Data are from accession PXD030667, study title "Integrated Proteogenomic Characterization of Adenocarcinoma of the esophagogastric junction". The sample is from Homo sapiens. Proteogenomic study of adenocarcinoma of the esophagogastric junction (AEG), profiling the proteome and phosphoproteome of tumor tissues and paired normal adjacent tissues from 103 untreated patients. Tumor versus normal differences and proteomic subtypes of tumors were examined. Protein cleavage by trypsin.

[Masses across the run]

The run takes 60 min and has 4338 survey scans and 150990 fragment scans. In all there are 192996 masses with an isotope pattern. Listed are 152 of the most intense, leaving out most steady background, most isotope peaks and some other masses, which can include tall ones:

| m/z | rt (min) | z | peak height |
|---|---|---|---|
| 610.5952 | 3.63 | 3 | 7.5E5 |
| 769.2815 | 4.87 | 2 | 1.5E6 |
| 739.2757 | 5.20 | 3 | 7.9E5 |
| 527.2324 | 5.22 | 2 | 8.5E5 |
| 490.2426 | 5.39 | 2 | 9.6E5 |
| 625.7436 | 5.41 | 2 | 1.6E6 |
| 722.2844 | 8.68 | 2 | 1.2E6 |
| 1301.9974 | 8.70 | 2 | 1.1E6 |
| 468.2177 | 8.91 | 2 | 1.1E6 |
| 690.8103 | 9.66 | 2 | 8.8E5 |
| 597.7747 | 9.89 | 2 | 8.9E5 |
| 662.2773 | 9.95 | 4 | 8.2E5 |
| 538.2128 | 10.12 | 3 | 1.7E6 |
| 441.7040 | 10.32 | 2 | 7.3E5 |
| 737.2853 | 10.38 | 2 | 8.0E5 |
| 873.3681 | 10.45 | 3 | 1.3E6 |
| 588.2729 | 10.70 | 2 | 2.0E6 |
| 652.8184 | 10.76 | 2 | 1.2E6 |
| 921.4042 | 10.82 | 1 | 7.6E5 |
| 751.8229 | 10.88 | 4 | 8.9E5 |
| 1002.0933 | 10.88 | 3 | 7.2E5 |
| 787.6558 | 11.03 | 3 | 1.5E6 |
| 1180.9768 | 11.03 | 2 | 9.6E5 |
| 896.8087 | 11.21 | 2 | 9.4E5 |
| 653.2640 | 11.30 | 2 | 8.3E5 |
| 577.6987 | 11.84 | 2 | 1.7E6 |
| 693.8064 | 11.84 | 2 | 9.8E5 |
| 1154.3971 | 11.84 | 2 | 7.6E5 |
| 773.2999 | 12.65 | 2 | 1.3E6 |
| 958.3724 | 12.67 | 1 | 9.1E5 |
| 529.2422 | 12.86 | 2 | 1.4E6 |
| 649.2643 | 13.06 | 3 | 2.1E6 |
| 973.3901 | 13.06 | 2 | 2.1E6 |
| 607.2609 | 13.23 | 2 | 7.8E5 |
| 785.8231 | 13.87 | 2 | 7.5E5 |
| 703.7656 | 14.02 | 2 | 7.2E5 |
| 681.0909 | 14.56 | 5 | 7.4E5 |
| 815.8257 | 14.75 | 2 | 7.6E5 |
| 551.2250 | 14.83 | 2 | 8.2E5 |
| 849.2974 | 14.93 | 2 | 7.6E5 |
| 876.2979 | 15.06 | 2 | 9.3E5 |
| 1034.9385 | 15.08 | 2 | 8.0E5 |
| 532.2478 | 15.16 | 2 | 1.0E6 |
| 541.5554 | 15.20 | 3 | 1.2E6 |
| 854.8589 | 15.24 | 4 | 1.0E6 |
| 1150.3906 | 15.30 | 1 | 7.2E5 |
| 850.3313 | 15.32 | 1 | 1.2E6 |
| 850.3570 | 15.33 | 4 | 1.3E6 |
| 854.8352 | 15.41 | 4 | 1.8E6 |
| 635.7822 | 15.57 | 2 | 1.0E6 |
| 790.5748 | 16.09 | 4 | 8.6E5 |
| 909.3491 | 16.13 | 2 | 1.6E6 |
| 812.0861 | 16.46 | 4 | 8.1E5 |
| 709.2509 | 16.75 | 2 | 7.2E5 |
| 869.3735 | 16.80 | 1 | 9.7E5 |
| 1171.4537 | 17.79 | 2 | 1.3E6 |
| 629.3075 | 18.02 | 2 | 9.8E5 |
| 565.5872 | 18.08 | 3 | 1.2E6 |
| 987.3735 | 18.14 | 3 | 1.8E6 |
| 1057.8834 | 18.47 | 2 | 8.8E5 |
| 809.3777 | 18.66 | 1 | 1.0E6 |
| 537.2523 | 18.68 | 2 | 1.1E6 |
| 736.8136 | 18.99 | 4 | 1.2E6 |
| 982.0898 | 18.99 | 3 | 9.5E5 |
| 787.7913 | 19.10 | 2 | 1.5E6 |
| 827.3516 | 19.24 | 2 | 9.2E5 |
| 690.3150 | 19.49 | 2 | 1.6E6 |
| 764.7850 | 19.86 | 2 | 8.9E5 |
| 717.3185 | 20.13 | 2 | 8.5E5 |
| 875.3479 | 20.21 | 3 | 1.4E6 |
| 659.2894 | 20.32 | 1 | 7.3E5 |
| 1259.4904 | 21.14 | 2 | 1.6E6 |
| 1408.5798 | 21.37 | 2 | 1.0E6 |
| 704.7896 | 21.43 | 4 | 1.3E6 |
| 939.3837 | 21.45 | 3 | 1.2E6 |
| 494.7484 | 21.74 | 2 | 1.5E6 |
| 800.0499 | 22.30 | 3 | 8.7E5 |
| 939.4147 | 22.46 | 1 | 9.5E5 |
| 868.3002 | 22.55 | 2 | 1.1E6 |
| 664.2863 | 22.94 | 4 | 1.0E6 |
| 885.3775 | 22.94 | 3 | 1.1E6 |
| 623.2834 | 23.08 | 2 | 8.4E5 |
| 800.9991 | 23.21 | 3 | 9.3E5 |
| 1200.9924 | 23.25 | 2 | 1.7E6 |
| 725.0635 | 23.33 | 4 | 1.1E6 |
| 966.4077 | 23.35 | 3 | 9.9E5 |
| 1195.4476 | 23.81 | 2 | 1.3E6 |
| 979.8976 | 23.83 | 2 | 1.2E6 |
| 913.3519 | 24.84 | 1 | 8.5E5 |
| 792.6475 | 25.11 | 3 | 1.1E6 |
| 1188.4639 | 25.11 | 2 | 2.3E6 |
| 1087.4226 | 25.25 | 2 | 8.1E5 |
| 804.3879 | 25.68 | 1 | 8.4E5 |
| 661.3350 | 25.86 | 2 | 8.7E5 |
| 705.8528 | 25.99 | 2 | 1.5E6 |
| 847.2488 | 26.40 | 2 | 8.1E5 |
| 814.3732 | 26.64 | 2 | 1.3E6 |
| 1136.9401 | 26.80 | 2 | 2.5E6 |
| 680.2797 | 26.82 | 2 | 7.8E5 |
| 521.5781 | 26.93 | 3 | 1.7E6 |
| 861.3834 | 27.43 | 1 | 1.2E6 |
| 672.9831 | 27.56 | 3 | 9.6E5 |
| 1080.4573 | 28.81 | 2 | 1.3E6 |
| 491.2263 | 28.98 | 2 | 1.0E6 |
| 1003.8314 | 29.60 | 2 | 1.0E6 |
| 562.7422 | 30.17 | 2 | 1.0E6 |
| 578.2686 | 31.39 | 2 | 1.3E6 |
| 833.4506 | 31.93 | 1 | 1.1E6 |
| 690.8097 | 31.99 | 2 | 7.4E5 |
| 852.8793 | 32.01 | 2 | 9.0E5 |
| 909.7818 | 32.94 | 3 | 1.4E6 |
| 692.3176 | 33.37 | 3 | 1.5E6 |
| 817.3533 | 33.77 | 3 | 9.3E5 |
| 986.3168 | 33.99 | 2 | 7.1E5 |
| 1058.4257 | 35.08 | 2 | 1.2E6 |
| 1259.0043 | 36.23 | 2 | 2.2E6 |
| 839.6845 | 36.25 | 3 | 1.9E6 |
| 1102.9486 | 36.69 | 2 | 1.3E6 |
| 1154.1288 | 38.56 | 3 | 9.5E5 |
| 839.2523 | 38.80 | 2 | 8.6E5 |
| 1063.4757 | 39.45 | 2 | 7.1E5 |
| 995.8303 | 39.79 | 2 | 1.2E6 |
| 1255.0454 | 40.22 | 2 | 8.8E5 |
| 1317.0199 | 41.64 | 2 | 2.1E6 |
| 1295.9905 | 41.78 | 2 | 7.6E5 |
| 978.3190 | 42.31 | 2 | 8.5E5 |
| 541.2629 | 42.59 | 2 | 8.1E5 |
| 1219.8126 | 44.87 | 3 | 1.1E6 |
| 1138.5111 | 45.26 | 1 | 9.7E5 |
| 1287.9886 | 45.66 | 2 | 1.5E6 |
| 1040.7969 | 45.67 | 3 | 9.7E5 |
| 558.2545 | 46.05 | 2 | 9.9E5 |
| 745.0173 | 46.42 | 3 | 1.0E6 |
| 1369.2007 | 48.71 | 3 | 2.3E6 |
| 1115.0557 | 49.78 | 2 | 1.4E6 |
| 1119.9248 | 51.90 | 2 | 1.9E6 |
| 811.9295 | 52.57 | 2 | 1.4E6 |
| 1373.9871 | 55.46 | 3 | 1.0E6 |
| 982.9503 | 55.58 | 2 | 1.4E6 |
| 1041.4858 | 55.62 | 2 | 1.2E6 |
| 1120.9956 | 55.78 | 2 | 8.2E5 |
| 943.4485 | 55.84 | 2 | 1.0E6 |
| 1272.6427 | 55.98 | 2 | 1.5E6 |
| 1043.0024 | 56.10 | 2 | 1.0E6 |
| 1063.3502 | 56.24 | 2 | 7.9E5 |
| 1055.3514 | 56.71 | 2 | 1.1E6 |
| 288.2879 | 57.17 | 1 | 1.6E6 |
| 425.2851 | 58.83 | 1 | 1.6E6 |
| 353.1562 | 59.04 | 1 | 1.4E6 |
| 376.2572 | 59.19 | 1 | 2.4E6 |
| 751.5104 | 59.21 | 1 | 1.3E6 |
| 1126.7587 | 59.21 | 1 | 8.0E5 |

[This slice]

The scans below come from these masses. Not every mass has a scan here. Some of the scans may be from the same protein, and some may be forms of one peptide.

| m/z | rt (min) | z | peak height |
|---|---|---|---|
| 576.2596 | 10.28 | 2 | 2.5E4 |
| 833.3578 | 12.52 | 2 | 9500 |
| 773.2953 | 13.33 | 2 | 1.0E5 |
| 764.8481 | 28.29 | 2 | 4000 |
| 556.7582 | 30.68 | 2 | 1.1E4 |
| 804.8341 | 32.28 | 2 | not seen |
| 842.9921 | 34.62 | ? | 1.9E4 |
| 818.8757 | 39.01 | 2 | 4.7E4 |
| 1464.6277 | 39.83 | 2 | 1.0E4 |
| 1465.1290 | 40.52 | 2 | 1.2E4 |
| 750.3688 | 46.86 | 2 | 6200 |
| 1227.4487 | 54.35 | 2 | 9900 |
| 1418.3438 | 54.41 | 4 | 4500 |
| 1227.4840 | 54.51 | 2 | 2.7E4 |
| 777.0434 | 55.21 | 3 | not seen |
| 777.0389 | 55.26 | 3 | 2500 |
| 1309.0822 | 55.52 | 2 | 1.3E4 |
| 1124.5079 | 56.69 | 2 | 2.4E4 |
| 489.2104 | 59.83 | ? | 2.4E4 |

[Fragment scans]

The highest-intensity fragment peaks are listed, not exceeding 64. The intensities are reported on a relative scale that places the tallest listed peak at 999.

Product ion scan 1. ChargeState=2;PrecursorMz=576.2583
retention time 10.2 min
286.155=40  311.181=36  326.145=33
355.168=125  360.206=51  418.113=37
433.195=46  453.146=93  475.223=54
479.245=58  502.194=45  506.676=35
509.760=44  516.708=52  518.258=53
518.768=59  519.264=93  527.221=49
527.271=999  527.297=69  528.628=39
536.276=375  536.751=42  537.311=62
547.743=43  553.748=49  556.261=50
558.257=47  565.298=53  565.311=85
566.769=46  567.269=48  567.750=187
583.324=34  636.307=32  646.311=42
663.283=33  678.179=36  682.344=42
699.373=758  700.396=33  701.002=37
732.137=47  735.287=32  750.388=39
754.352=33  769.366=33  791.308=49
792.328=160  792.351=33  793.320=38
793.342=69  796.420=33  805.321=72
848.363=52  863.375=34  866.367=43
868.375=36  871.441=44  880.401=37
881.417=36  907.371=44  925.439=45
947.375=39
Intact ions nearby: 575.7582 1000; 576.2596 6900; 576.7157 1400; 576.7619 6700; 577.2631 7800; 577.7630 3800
Peptide call: RES[Phospho]PIEGQR 95%
Source protein: Coiled-coil domain-containing protein 149 (CCDC149, Q6ZUS6)
What each peak is: b2 286.155; b3-H3PO4 355.168; b3 453.146; precursor-H3PO4^2+ 527.271; b5-H3PO4 565.311; precursor-NH3^2+ 567.750; b5 663.283; y6-NH3 682.344; y6 699.373; b6 792.328; y7-H2O 848.363; y7 866.367

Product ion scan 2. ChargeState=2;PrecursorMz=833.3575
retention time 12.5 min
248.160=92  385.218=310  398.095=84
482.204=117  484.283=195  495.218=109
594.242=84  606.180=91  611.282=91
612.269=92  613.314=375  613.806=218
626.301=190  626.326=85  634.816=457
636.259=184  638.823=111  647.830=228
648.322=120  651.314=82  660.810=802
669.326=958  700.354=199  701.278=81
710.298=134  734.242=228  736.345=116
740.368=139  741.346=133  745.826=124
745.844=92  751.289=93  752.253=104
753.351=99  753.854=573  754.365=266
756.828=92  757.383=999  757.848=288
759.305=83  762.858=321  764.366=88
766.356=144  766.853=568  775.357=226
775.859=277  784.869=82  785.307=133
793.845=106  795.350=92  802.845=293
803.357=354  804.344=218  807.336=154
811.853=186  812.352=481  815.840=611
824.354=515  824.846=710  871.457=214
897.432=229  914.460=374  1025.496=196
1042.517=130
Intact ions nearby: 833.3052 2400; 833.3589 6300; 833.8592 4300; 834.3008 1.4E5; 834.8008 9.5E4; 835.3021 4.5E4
Peptide call: ET[Phospho]SPEQ[Deamidated]RGSEVHTK 55%
Source protein: Desmin (DES, P17661), if the peptide is right
What each peak is: y2 248.160; y3 385.218; b3 398.095; y4 484.283; b5-H2O 606.180; y11-NH3^2+ 626.301; y11^2+ 634.816; y12-H2O^2+ 669.326; y6 700.354; b12-NH3^2+ 701.278; y7-NH3 740.368; b13-H2O^2+ 751.289; y7 757.383; precursor-H2O^2+ 824.354; precursor-NH3^2+ 824.846; y9-NH3 1025.496; y9 1042.517

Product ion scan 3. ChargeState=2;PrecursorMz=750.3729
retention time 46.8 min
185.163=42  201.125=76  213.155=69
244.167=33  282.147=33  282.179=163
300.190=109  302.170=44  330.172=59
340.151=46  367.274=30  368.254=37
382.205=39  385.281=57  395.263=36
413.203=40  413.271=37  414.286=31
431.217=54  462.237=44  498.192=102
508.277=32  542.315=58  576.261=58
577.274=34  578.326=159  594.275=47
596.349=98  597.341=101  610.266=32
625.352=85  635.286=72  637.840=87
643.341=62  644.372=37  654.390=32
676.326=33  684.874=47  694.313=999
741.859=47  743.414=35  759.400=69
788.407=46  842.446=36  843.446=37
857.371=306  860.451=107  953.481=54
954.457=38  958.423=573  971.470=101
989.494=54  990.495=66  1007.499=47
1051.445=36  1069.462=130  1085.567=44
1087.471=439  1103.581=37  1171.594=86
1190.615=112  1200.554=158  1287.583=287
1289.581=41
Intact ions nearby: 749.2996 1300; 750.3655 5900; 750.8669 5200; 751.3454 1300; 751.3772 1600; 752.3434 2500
Peptide call: VLSLETYPVSS[Phospho]PK 75% / VLSLETYPVS[Phospho]SPK 20%
Too few site-determining ions to place the modification firmly.
Source protein: Polyamine-transporting ATPase 13A3 (ATP13A3, Q9H7F0)
What each peak is (best match): a2 185.163; b2 213.155; y2 244.167; b3-H2O 282.179; b3 300.190; a4 385.281; b4-H2O 395.263; b4 413.271; y4 498.192; b5 542.315; y6-H3PO4 596.349; b6-H2O 625.352; y11-H2O^2+ 635.286; y6 694.313; precursor-NH3^2+ 741.859; y7-H3PO4 759.400; b7-H2O 788.407; y7 857.371; y8-H3PO4 860.451; y8 958.423; y9-H3PO4 989.494; y9-H3PO4 iso1 990.495; y9-H2O 1069.462; y9 1087.471; y10 1200.554; y11 1287.583

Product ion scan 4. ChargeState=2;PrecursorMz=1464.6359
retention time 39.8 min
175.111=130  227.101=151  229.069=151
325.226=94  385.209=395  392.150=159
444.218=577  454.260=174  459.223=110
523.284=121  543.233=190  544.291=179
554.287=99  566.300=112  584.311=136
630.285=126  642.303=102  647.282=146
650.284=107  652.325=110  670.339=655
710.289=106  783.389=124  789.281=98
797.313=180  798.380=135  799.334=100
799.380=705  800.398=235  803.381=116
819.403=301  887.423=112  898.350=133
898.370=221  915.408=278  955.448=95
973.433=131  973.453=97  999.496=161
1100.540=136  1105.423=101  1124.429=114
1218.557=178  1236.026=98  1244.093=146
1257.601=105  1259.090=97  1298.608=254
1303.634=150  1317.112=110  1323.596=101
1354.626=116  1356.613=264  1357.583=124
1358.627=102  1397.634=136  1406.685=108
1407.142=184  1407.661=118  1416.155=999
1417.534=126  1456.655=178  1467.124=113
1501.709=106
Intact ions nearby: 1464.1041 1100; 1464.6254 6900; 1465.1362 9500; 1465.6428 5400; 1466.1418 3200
Peptide call: SEPVKEESSELEQPFAQDTSS[Phospho]VGPDR 65% / SEPVKEESSELEQPFAQDTS[Phospho]SVGPDR 15% / SEPVKEESSELEQPFAQDT[Phospho]SSVGPDR 5%
Too few site-determining ions to place the modification firmly.
Source protein: Scaffold attachment factor B1 (SAFB, Q15424) (or a close relative)
What each peak is (best match): int. PVK 325.226; y4 444.218; b5-H2O 523.284; b6-H2O 652.325; b6 670.339; y6 710.289; y7 797.313; b7 799.380; y8-H3PO4 800.398; y8 898.370; y9-H3PO4 915.408; b9-H2O 955.448; b9 973.453; y10-NH3 1124.429; y23-H3PO4^2+ 1259.090; y24^2+ 1356.613; y13-H3PO4 1358.627

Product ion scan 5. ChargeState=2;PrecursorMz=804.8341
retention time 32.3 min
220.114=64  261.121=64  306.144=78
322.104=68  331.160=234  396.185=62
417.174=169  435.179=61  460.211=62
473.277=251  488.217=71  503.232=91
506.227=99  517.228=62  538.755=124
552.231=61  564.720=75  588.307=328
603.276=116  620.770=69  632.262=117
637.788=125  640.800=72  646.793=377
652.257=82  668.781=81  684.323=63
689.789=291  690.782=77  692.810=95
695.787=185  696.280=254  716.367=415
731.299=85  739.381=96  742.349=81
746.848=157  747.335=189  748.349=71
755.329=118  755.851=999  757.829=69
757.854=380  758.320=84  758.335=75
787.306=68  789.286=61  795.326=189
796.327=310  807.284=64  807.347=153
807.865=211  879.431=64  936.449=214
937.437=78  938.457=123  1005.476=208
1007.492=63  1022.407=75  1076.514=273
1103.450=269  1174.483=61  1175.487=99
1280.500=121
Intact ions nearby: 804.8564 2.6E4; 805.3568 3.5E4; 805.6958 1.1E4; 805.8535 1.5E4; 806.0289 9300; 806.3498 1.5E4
Peptide call: FASEAS[Phospho]GYQDNIAR 99%
Source protein: Desmin (DES, P17661)
What each peak is: b3 306.144; b4-H2O 417.174; b4 435.179; y8-NH3^2+ 460.211; y4 473.277; b5-H2O 488.217; y9-H3PO4^2+ 503.232; b5 506.227; y10-H3PO4^2+ 538.755; y9^2+ 552.231; y5 588.307; y11-H3PO4^2+ 603.276; b7-H3PO4 632.262; y12-H3PO4^2+ 646.793; y11^2+ 652.257; y12^2+ 695.787; y6 716.367; y13^2+ 731.299; precursor-H3PO4^2+ 755.851; b8-H3PO4 795.326; precursor-NH3^2+ 796.327; y7 879.431; y8 936.449; y9-H3PO4 1005.476; y10-H3PO4 1076.514; y9 1103.450; y10 1174.483

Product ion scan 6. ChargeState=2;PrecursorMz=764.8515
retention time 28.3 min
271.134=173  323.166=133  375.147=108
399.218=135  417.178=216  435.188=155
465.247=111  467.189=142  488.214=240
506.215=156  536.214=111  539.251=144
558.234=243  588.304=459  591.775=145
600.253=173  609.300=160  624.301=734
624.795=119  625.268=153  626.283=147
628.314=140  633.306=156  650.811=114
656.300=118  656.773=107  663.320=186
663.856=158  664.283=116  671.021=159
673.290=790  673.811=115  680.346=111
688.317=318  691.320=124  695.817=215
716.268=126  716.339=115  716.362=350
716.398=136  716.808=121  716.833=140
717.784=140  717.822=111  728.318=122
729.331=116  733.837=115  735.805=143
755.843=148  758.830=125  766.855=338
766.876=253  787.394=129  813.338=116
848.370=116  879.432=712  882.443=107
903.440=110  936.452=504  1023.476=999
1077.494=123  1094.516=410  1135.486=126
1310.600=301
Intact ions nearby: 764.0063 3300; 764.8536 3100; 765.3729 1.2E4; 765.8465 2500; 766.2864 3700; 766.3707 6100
Against scan 5, this peptide measures about 79.97 Da lighter. Recurring here: that scan's b4, b5, y5, y6, y7 and y8. Shifted by that mass, divided by the ion's charge: scan 5's y9 to 1023.476, y10 to 1094.516, y13^2+ to 691.320.
Peptide call: FASEASGYQDNIAR 99%
Source protein: Desmin (DES, P17661)
What each peak is: int. SEAS 375.147; b4-H2O 417.178; b4 435.188; b5-H2O 488.214; b5 506.215; y10-NH3^2+ 539.251; y5 588.304; y13^2+ 691.320; y6 716.362; precursor-H2O^2+ 755.843; b8 813.338; y7 879.432; y8 936.452; y9 1023.476; y10-NH3 1077.494; y10 1094.516; y12 1310.600

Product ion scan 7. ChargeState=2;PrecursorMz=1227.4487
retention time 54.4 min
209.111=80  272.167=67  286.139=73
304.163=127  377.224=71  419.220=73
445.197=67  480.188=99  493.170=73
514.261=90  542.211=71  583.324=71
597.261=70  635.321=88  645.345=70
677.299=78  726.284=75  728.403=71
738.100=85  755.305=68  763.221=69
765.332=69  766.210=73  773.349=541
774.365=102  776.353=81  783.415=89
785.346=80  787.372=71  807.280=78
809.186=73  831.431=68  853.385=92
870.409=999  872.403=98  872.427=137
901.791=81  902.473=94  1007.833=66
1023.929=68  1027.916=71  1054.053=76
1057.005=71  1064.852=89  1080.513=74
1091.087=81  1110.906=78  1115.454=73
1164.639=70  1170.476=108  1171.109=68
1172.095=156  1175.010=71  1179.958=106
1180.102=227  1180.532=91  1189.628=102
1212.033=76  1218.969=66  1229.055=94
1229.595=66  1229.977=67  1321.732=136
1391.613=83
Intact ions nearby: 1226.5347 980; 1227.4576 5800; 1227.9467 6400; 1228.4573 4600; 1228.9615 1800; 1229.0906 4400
Peptide call: YAGLDDT[Phospho]DS[Phospho]EDELPPGWEER 50% / Y[Phospho]AGLDDTDS[Phospho]EDELPPGWEER 5%
Too few site-determining ions to place the modification firmly.
Source protein: WW domain-containing oxidoreductase (WWOX, Q9NZC7), if the peptide is right
What each peak is (best match): int. GLD 286.139; y2 304.163; y6 773.349; y7-NH3 853.385; y7 870.409

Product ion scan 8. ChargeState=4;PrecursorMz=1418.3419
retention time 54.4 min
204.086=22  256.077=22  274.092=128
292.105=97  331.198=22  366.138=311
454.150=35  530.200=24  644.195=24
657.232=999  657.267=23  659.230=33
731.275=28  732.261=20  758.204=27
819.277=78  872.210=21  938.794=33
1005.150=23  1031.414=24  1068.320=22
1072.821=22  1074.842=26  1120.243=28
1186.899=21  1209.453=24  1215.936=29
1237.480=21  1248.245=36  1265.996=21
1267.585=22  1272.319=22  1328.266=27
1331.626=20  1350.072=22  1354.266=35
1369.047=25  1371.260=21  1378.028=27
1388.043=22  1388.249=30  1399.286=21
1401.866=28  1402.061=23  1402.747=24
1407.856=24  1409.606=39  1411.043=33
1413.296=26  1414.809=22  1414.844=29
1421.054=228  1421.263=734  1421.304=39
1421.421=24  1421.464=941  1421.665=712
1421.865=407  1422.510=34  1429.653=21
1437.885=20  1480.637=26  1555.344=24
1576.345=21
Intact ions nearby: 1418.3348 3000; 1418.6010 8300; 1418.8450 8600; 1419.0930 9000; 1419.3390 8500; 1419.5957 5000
Peptide call: no confident match

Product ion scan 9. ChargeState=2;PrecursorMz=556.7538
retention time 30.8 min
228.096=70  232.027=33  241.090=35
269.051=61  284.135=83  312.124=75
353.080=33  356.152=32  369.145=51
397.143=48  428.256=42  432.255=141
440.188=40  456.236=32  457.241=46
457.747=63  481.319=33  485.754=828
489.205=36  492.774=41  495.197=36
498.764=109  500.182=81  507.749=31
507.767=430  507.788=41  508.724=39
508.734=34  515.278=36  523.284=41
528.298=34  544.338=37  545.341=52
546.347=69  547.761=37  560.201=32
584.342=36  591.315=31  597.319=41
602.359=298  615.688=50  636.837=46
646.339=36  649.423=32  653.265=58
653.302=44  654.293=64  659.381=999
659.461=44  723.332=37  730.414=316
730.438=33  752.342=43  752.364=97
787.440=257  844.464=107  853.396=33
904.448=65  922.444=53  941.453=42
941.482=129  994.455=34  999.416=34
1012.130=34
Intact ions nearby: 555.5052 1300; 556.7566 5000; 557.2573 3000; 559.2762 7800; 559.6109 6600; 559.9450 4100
Peptide call: TS[Phospho]GGAGGLGSLR 80% / T[Phospho]SGGAGGLGSLR 20%
Too few site-determining ions to place the modification firmly.
Source protein: Desmin (DES, P17661)
What each peak is (best match): b3-H3PO4 228.096; b2 269.051; b5-H3PO4 356.152; y4 432.255; y11-H3PO4^2+ 457.241; precursor-H3PO4^2+ 507.767; y5 545.341; y6-H2O 584.342; y6 602.359; y7 659.381; y8 730.414; y9 787.440; y10 844.464

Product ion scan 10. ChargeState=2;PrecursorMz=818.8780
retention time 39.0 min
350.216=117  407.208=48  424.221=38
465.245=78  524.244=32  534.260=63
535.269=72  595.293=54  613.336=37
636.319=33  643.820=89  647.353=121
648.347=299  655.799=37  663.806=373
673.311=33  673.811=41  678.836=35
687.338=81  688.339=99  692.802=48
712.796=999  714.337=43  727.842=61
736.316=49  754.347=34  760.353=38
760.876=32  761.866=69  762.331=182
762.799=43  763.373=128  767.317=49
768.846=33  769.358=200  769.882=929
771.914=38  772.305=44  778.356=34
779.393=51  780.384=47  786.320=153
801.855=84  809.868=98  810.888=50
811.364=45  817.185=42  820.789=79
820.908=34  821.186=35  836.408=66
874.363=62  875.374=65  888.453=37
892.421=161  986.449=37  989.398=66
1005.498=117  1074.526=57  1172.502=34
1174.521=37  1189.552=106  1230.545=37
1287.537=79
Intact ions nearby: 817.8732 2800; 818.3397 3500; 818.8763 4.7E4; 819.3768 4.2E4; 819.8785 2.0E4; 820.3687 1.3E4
Peptide call: LVHDS[Phospho]LEDLQMTR 99%
Source protein: Polyamine-transporting ATPase 13A3 (ATP13A3, Q9H7F0)
What each peak is: b3 350.216; y3 407.208; b4 465.245; b5-H3PO4 534.260; y4 535.269; b6-H3PO4 647.353; y5 648.347; y11-H3PO4^2+ 663.806; y11^2+ 712.796; y12^2+ 762.331; y6 763.373; precursor-H3PO4^2+ 769.882; precursor-H2O^2+ 809.868; b7 874.363; b7 iso1 875.374; y7 892.421; b8 989.398; y8 1005.498; y9-H3PO4 1074.526; y9 1172.502; y10-H3PO4 1189.552; b10 1230.545; y10 1287.537

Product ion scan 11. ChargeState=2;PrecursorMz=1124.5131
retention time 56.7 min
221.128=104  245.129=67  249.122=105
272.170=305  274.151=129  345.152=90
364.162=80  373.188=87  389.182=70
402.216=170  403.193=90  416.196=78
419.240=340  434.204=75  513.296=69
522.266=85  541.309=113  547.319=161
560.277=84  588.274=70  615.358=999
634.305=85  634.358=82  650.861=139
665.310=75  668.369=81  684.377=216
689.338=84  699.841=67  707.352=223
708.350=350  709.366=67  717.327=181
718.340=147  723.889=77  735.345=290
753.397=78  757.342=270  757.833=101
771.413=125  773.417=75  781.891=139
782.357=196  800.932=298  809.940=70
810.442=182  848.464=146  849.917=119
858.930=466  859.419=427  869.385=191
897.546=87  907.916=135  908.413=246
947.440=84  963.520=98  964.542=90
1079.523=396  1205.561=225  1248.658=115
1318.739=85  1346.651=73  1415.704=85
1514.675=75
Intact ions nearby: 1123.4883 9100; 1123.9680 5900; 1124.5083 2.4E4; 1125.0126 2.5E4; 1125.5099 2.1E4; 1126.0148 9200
Peptide call: TFGGAPGFPLGS[Phospho]PLSS[Phospho]PVFPR 99%
Source protein: Desmin (DES, P17661)
What each peak is: a2 221.128; int. FP 245.129; b2 249.122; y2 272.170; b4-H2O 345.152; int. APGF 373.188; y3-NH3 402.216; b5-H2O 416.196; y3 419.240; b5 434.204; a7 560.277; b7 588.274; y5 615.358; y6-H3PO4 684.377; a8 707.352; y13-H3PO4^2+ 708.350; b8-H2O 717.327; b8 735.345; y13^2+ 757.342; y7-H3PO4 771.413; y14-H3PO4^2+ 781.891; y6 782.357; y16-H3PO4^2+ 858.930; y7 869.385; y16^2+ 907.916; y16^2+ iso1 908.413; y9 1079.523; y11-H3PO4 1205.561; y13-H3PO4 1415.704

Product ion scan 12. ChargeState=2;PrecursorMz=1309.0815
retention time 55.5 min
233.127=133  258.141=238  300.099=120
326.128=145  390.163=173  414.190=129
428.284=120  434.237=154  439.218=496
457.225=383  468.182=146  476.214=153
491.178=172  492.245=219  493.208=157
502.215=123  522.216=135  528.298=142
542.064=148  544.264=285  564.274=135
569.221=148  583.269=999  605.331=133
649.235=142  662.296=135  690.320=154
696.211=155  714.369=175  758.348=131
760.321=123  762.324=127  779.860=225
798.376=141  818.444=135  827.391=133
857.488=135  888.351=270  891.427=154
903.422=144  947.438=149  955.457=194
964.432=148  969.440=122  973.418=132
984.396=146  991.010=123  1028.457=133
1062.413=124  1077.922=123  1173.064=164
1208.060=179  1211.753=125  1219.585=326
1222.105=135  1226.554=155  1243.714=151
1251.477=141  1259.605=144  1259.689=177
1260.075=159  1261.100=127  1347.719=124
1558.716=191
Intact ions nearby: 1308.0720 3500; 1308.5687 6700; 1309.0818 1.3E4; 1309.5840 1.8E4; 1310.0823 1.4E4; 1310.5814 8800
Peptide call: [Acetyl]-AETLSGLGDSGAAGAAALSSASS[Phospho]ETGTR 50% / [Acetyl]-AETLSGLGDSGAAGAAALSSAS[Phospho]SETGTR 25%
Too few site-determining ions to place the modification firmly.
Source protein: Scaffold attachment factor B1 (SAFB, Q15424), if the peptide is right
What each peak is (best match): y4 434.237; b4-H2O 439.218; b5 544.264; b6-H2O 583.269; b7 714.369; y8 888.351; y21-H3PO4^2+ 903.422; y10-H3PO4 964.432; y23-H2O^2+ 1028.457; y10 1062.413; y13-H3PO4 1219.585

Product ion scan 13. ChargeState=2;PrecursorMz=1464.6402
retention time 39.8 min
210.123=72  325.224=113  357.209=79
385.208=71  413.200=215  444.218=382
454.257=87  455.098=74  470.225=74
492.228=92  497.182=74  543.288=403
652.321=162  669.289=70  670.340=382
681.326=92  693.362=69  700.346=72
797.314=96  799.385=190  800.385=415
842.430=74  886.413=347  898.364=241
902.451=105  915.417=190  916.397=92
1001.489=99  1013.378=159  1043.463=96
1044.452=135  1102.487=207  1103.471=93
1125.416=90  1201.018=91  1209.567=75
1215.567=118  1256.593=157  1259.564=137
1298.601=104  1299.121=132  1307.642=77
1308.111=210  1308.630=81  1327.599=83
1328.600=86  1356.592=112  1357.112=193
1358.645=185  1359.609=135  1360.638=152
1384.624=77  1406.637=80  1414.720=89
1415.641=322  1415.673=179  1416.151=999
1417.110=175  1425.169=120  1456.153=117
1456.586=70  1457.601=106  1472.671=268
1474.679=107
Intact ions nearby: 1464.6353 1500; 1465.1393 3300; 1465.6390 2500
Peptide call: SEPVKEESSELEQPFAQDTSS[Phospho]VGPDR 75% / SEPVKEESSELEQPFAQDTS[Phospho]SVGPDR 20%
Too few site-determining ions to place the modification firmly.
Source protein: Scaffold attachment factor B1 (SAFB, Q15424) (or a close relative)
What each peak is (best match): int. PVK 325.224; int. VKE 357.209; a4 385.208; b4 413.200; y4 444.218; y5 543.288; b6-H2O 652.321; b6 670.340; y7 797.314; b7 799.385; y8-H3PO4 800.385; b8 886.413; y8 898.364; y9-H3PO4 915.417; y9 1013.378; y10-H3PO4 1043.463; b10 1102.487; y22-H3PO4^2+ 1209.567; b11 1215.567; b12-NH3 1327.599; b25-H3PO4^2+ 1328.600; y24^2+ 1356.592; y13-H3PO4 1358.645; precursor-H3PO4^2+ 1415.641; precursor-H3PO4^2+ iso1 1416.151; y13 1456.586; y13 iso1 1457.601; b13 1472.671

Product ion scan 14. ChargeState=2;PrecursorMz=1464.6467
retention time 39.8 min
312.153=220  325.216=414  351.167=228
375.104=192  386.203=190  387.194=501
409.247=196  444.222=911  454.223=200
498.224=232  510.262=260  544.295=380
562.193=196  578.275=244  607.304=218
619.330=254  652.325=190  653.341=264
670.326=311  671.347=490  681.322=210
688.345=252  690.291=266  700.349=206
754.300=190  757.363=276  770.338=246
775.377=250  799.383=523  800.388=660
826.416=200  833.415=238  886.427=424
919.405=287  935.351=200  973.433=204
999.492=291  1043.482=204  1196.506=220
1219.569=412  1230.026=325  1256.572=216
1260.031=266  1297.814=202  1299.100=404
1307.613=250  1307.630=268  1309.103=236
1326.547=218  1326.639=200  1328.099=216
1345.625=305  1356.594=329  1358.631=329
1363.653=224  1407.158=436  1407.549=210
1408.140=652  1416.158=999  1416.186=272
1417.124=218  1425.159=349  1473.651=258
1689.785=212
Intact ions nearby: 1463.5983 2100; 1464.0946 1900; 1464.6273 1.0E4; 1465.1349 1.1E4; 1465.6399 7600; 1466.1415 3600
Peptide call: SEPVKEESSELEQPFAQDTS[Phospho]SVGPDR 50% / SEPVKEESSELEQPFAQDTSS[Phospho]VGPDR 20% / SEPVKEESSELEQPFAQDT[Phospho]SSVGPDR 20%
Too few site-determining ions to place the modification firmly.
Source protein: Scaffold attachment factor B1 (SAFB, Q15424) (or a close relative)
What each peak is (best match): y3 387.194; y4 444.222; b6-H2O 652.325; b7 799.383; y8-H3PO4 800.388; b8 886.427; b9 973.433; y10-H3PO4 1043.482; y24-H3PO4^2+ 1307.613; y24^2+ 1356.594; y13-H3PO4 1358.631

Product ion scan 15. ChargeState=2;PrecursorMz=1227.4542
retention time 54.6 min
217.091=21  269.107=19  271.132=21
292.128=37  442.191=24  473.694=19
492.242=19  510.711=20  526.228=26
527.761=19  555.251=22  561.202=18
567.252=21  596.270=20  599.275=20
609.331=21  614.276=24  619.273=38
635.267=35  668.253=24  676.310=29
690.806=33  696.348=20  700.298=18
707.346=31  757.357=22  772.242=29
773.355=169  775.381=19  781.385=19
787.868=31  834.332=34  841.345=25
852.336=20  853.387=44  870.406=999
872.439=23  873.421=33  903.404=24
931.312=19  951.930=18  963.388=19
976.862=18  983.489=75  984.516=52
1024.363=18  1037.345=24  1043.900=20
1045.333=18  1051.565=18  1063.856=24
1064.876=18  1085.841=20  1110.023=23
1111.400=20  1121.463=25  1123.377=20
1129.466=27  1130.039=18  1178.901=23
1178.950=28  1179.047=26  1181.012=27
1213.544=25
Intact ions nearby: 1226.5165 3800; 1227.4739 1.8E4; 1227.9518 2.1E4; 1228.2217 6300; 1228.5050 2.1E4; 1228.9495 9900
Peptide call: YAGLDDT[Phospho]DS[Phospho]EDELPPGWEER 90%
Source protein: WW domain-containing oxidoreductase (WWOX, Q9NZC7)
What each peak is: b3 292.128; int. PPGWE 567.252; y10^2+ 614.276; y4 619.273; b6 635.267; y5 676.310; y6 773.355; y7-NH3 853.387; y7 870.406; b8 931.312; y8 983.489

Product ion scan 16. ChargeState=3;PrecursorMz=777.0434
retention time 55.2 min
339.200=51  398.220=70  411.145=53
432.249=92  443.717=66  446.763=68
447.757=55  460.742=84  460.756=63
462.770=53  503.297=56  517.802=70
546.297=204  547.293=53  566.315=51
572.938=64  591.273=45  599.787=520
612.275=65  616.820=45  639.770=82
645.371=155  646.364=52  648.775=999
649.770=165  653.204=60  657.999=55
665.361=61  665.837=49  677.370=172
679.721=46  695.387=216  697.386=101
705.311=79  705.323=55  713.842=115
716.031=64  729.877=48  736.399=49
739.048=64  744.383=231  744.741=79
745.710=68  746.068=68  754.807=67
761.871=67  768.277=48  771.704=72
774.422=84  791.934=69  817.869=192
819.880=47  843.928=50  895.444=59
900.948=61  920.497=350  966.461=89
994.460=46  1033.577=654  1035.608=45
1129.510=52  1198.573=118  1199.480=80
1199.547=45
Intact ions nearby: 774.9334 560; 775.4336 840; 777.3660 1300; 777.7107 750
Peptide call: LFHPSLPQLPS[Phospho]EEEVNSLGR 99%
Source protein: Coiled-coil domain-containing protein 149 (CCDC149, Q6ZUS6)
What each peak is: int. LPQ 339.200; b3 398.220; y4 432.249; y8-NH3^2+ 443.717; b8^2+ 460.756; y5 546.297; y11-H3PO4^2+ 599.787; y11-H2O^2+ 639.770; y6 645.371; y11^2+ 648.775; b6-H2O 677.370; b6 695.387; y12^2+ 705.323; b12^2+ 713.842; precursor-H3PO4^3+ 744.383; y7 774.422; y14^2+ 817.869; b8 920.497; y17^2+ 966.461; b9 1033.577; y11-H3PO4 1198.573; y10 1199.480

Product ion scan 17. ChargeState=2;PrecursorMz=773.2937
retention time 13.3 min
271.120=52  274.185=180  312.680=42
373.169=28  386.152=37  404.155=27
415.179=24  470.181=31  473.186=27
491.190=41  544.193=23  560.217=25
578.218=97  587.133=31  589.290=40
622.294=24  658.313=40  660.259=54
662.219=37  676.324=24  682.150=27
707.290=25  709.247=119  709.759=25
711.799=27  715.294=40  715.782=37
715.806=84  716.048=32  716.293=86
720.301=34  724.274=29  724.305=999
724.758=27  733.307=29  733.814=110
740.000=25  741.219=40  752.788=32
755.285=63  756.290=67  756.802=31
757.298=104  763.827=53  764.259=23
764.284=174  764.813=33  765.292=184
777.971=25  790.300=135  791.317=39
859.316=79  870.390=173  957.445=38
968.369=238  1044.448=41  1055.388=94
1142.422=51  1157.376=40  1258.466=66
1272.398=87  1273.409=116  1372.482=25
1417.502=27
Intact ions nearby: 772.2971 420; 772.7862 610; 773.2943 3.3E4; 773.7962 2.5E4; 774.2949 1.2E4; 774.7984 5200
Peptide call: AGFLY[Phospho]TGEGDT[Phospho]VR 60% / AGFLY[Phospho]T[Phospho]GEGDTVR 15% / AGFLYT[Phospho]GEGDT[Phospho]VR 15%
Too few site-determining ions to place the modification firmly.
Source protein: E3 ubiquitin-protein ligase XIAP (XIAP, P98170)
What each peak is (best match): y2 274.185; y6-H3PO4 658.313; b6-H2O 715.294; precursor-H3PO4^2+ 724.305; b6 733.307; y6 756.290; precursor-H2O^2+ 764.284; b7 790.300; y9 1157.376; b11 1272.398; b11 iso1 1273.409

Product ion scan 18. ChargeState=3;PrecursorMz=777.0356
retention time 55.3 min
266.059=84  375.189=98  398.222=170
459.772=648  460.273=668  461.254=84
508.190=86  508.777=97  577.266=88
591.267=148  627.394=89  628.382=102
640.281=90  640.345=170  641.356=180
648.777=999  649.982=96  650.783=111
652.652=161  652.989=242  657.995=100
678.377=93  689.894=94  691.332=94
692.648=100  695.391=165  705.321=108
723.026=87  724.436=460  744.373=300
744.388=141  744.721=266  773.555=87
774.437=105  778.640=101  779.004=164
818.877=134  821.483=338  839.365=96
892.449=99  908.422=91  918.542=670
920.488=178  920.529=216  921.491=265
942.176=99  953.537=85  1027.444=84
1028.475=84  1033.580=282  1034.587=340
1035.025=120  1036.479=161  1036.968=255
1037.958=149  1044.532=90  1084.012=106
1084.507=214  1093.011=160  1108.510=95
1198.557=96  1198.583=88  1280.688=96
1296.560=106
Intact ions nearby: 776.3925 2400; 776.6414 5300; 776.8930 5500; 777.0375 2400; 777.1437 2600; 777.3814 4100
The same precursor as scan 16 and at about the same time. A modification may sit on another residue here, which would move the fragments between the two sites. The peaks in common include that scan's b3, b6, b8, b9, y11^2+ and y12^2+.
Peptide call: LFHPSLPQLPSEEEVNS[Phospho]LGR 60% / LFHPSLPQLPS[Phospho]EEEVNSLGR 30%
Too few site-determining ions to place the modification firmly.
Source protein: Coiled-coil domain-containing protein 149 (CCDC149, Q6ZUS6)
What each peak is (best match): b3 398.222; b9-NH3^2+ 508.777; y11^2+ 648.777; b6 695.391; y12^2+ 705.321; precursor-H3PO4^3+ 744.388; precursor-H3PO4^3+ iso1 744.721; b7-H2O 774.437; b8 920.488; b9 1033.580; b9 iso1 1034.587; y19^2+ 1108.510; y11-H3PO4 1198.557; y11 1296.560

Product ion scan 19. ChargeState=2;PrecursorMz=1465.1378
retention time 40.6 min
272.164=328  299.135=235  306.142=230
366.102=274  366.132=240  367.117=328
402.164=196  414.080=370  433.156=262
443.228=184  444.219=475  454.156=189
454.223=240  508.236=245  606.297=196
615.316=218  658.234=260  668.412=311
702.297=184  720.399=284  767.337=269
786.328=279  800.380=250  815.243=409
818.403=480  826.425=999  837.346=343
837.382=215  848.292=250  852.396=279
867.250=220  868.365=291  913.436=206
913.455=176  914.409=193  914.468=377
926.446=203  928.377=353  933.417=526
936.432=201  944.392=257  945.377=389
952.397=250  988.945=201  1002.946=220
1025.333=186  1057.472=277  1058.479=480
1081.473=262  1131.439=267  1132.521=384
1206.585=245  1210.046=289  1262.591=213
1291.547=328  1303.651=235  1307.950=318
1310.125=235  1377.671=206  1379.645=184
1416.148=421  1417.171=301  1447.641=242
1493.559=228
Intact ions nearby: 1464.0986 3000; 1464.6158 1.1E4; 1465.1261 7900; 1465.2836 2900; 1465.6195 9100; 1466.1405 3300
Peptide call: S[Phospho]EPVKEESSELEQPFAQDTSSVGPDR picked at isotope +1 55%
Source protein: Scaffold attachment factor B1 (SAFB, Q15424) (or a close relative), if the peptide is right
What each peak is: a3 366.102; y4 444.219; y8-H2O 800.380; y8 818.403; y9 933.417; b19-H3PO4^2+ 1057.472; y20-NH3^2+ 1081.473; y11 1132.521; y22-NH3^2+ 1210.046

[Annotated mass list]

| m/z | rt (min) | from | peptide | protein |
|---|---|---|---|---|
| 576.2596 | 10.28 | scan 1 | RES[Phospho]PIEGQR | CCDC149 |
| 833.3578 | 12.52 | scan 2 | ET[Phospho]SPEQ[Deamidated]RGSEVHTK (uncertain) | DES, if the peptide is right |
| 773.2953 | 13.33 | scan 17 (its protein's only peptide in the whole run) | AGFLY[Phospho]TGEGDT[Phospho]VR (site uncertain) | XIAP (rests on one peptide) |
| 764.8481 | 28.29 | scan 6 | FASEASGYQDNIAR | DES |
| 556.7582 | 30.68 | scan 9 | TS[Phospho]GGAGGLGSLR (site uncertain) | DES |
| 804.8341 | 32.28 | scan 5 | FASEAS[Phospho]GYQDNIAR | DES |
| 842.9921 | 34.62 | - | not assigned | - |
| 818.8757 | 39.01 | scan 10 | LVHDS[Phospho]LEDLQMTR | ATP13A3 |
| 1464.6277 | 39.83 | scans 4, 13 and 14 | SEPVKEESSELEQPFAQDTSS[Phospho]VGPDR (site uncertain) | SAFB (or a close relative) |
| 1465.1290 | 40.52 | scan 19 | S[Phospho]EPVKEESSELEQPFAQDTSSVGPDR picked at isotope +1 (uncertain) | SAFB (or a close relative), if the peptide is right |
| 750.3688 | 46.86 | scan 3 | VLSLETYPVSS[Phospho]PK (site uncertain) | ATP13A3 |
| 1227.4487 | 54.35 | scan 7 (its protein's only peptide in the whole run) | YAGLDDT[Phospho]DS[Phospho]EDELPPGWEER (uncertain) | WWOX, if the peptide is right (rests on one peptide) |
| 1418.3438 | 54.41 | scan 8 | not assigned | - |
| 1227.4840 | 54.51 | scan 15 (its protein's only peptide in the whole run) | YAGLDDT[Phospho]DS[Phospho]EDELPPGWEER | WWOX (rests on one peptide) |
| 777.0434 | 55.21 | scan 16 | LFHPSLPQLPS[Phospho]EEEVNSLGR | CCDC149 |
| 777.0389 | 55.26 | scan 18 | LFHPSLPQLPSEEEVNS[Phospho]LGR (site uncertain) | CCDC149 |
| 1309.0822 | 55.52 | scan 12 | [Acetyl]-AETLSGLGDSGAAGAAALSSASS[Phospho]ETGTR (uncertain) | SAFB, if the peptide is right |
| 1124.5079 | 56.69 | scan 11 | TFGGAPGFPLGS[Phospho]PLSS[Phospho]PVFPR | DES |
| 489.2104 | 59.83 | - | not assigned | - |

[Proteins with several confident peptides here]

- Scans 1, 16 and 18: 2 peptides of Coiled-coil domain-containing protein 149 (CCDC149, Q6ZUS6). These scans cover residues 374-393 and 412-420 of its 474 residues.
- Scans 3 and 10: 2 peptides of Polyamine-transporting ATPase 13A3 (ATP13A3, Q9H7F0). These scans cover residues 88-100 and 813-825 of its 1226 residues.
- Scans 5, 6, 9 and 11: 3 peptides of Desmin (DES, P17661). These scans cover residues 17-37, 59-70 and 356-369 of its 470 residues. Scan 2 may belong here too.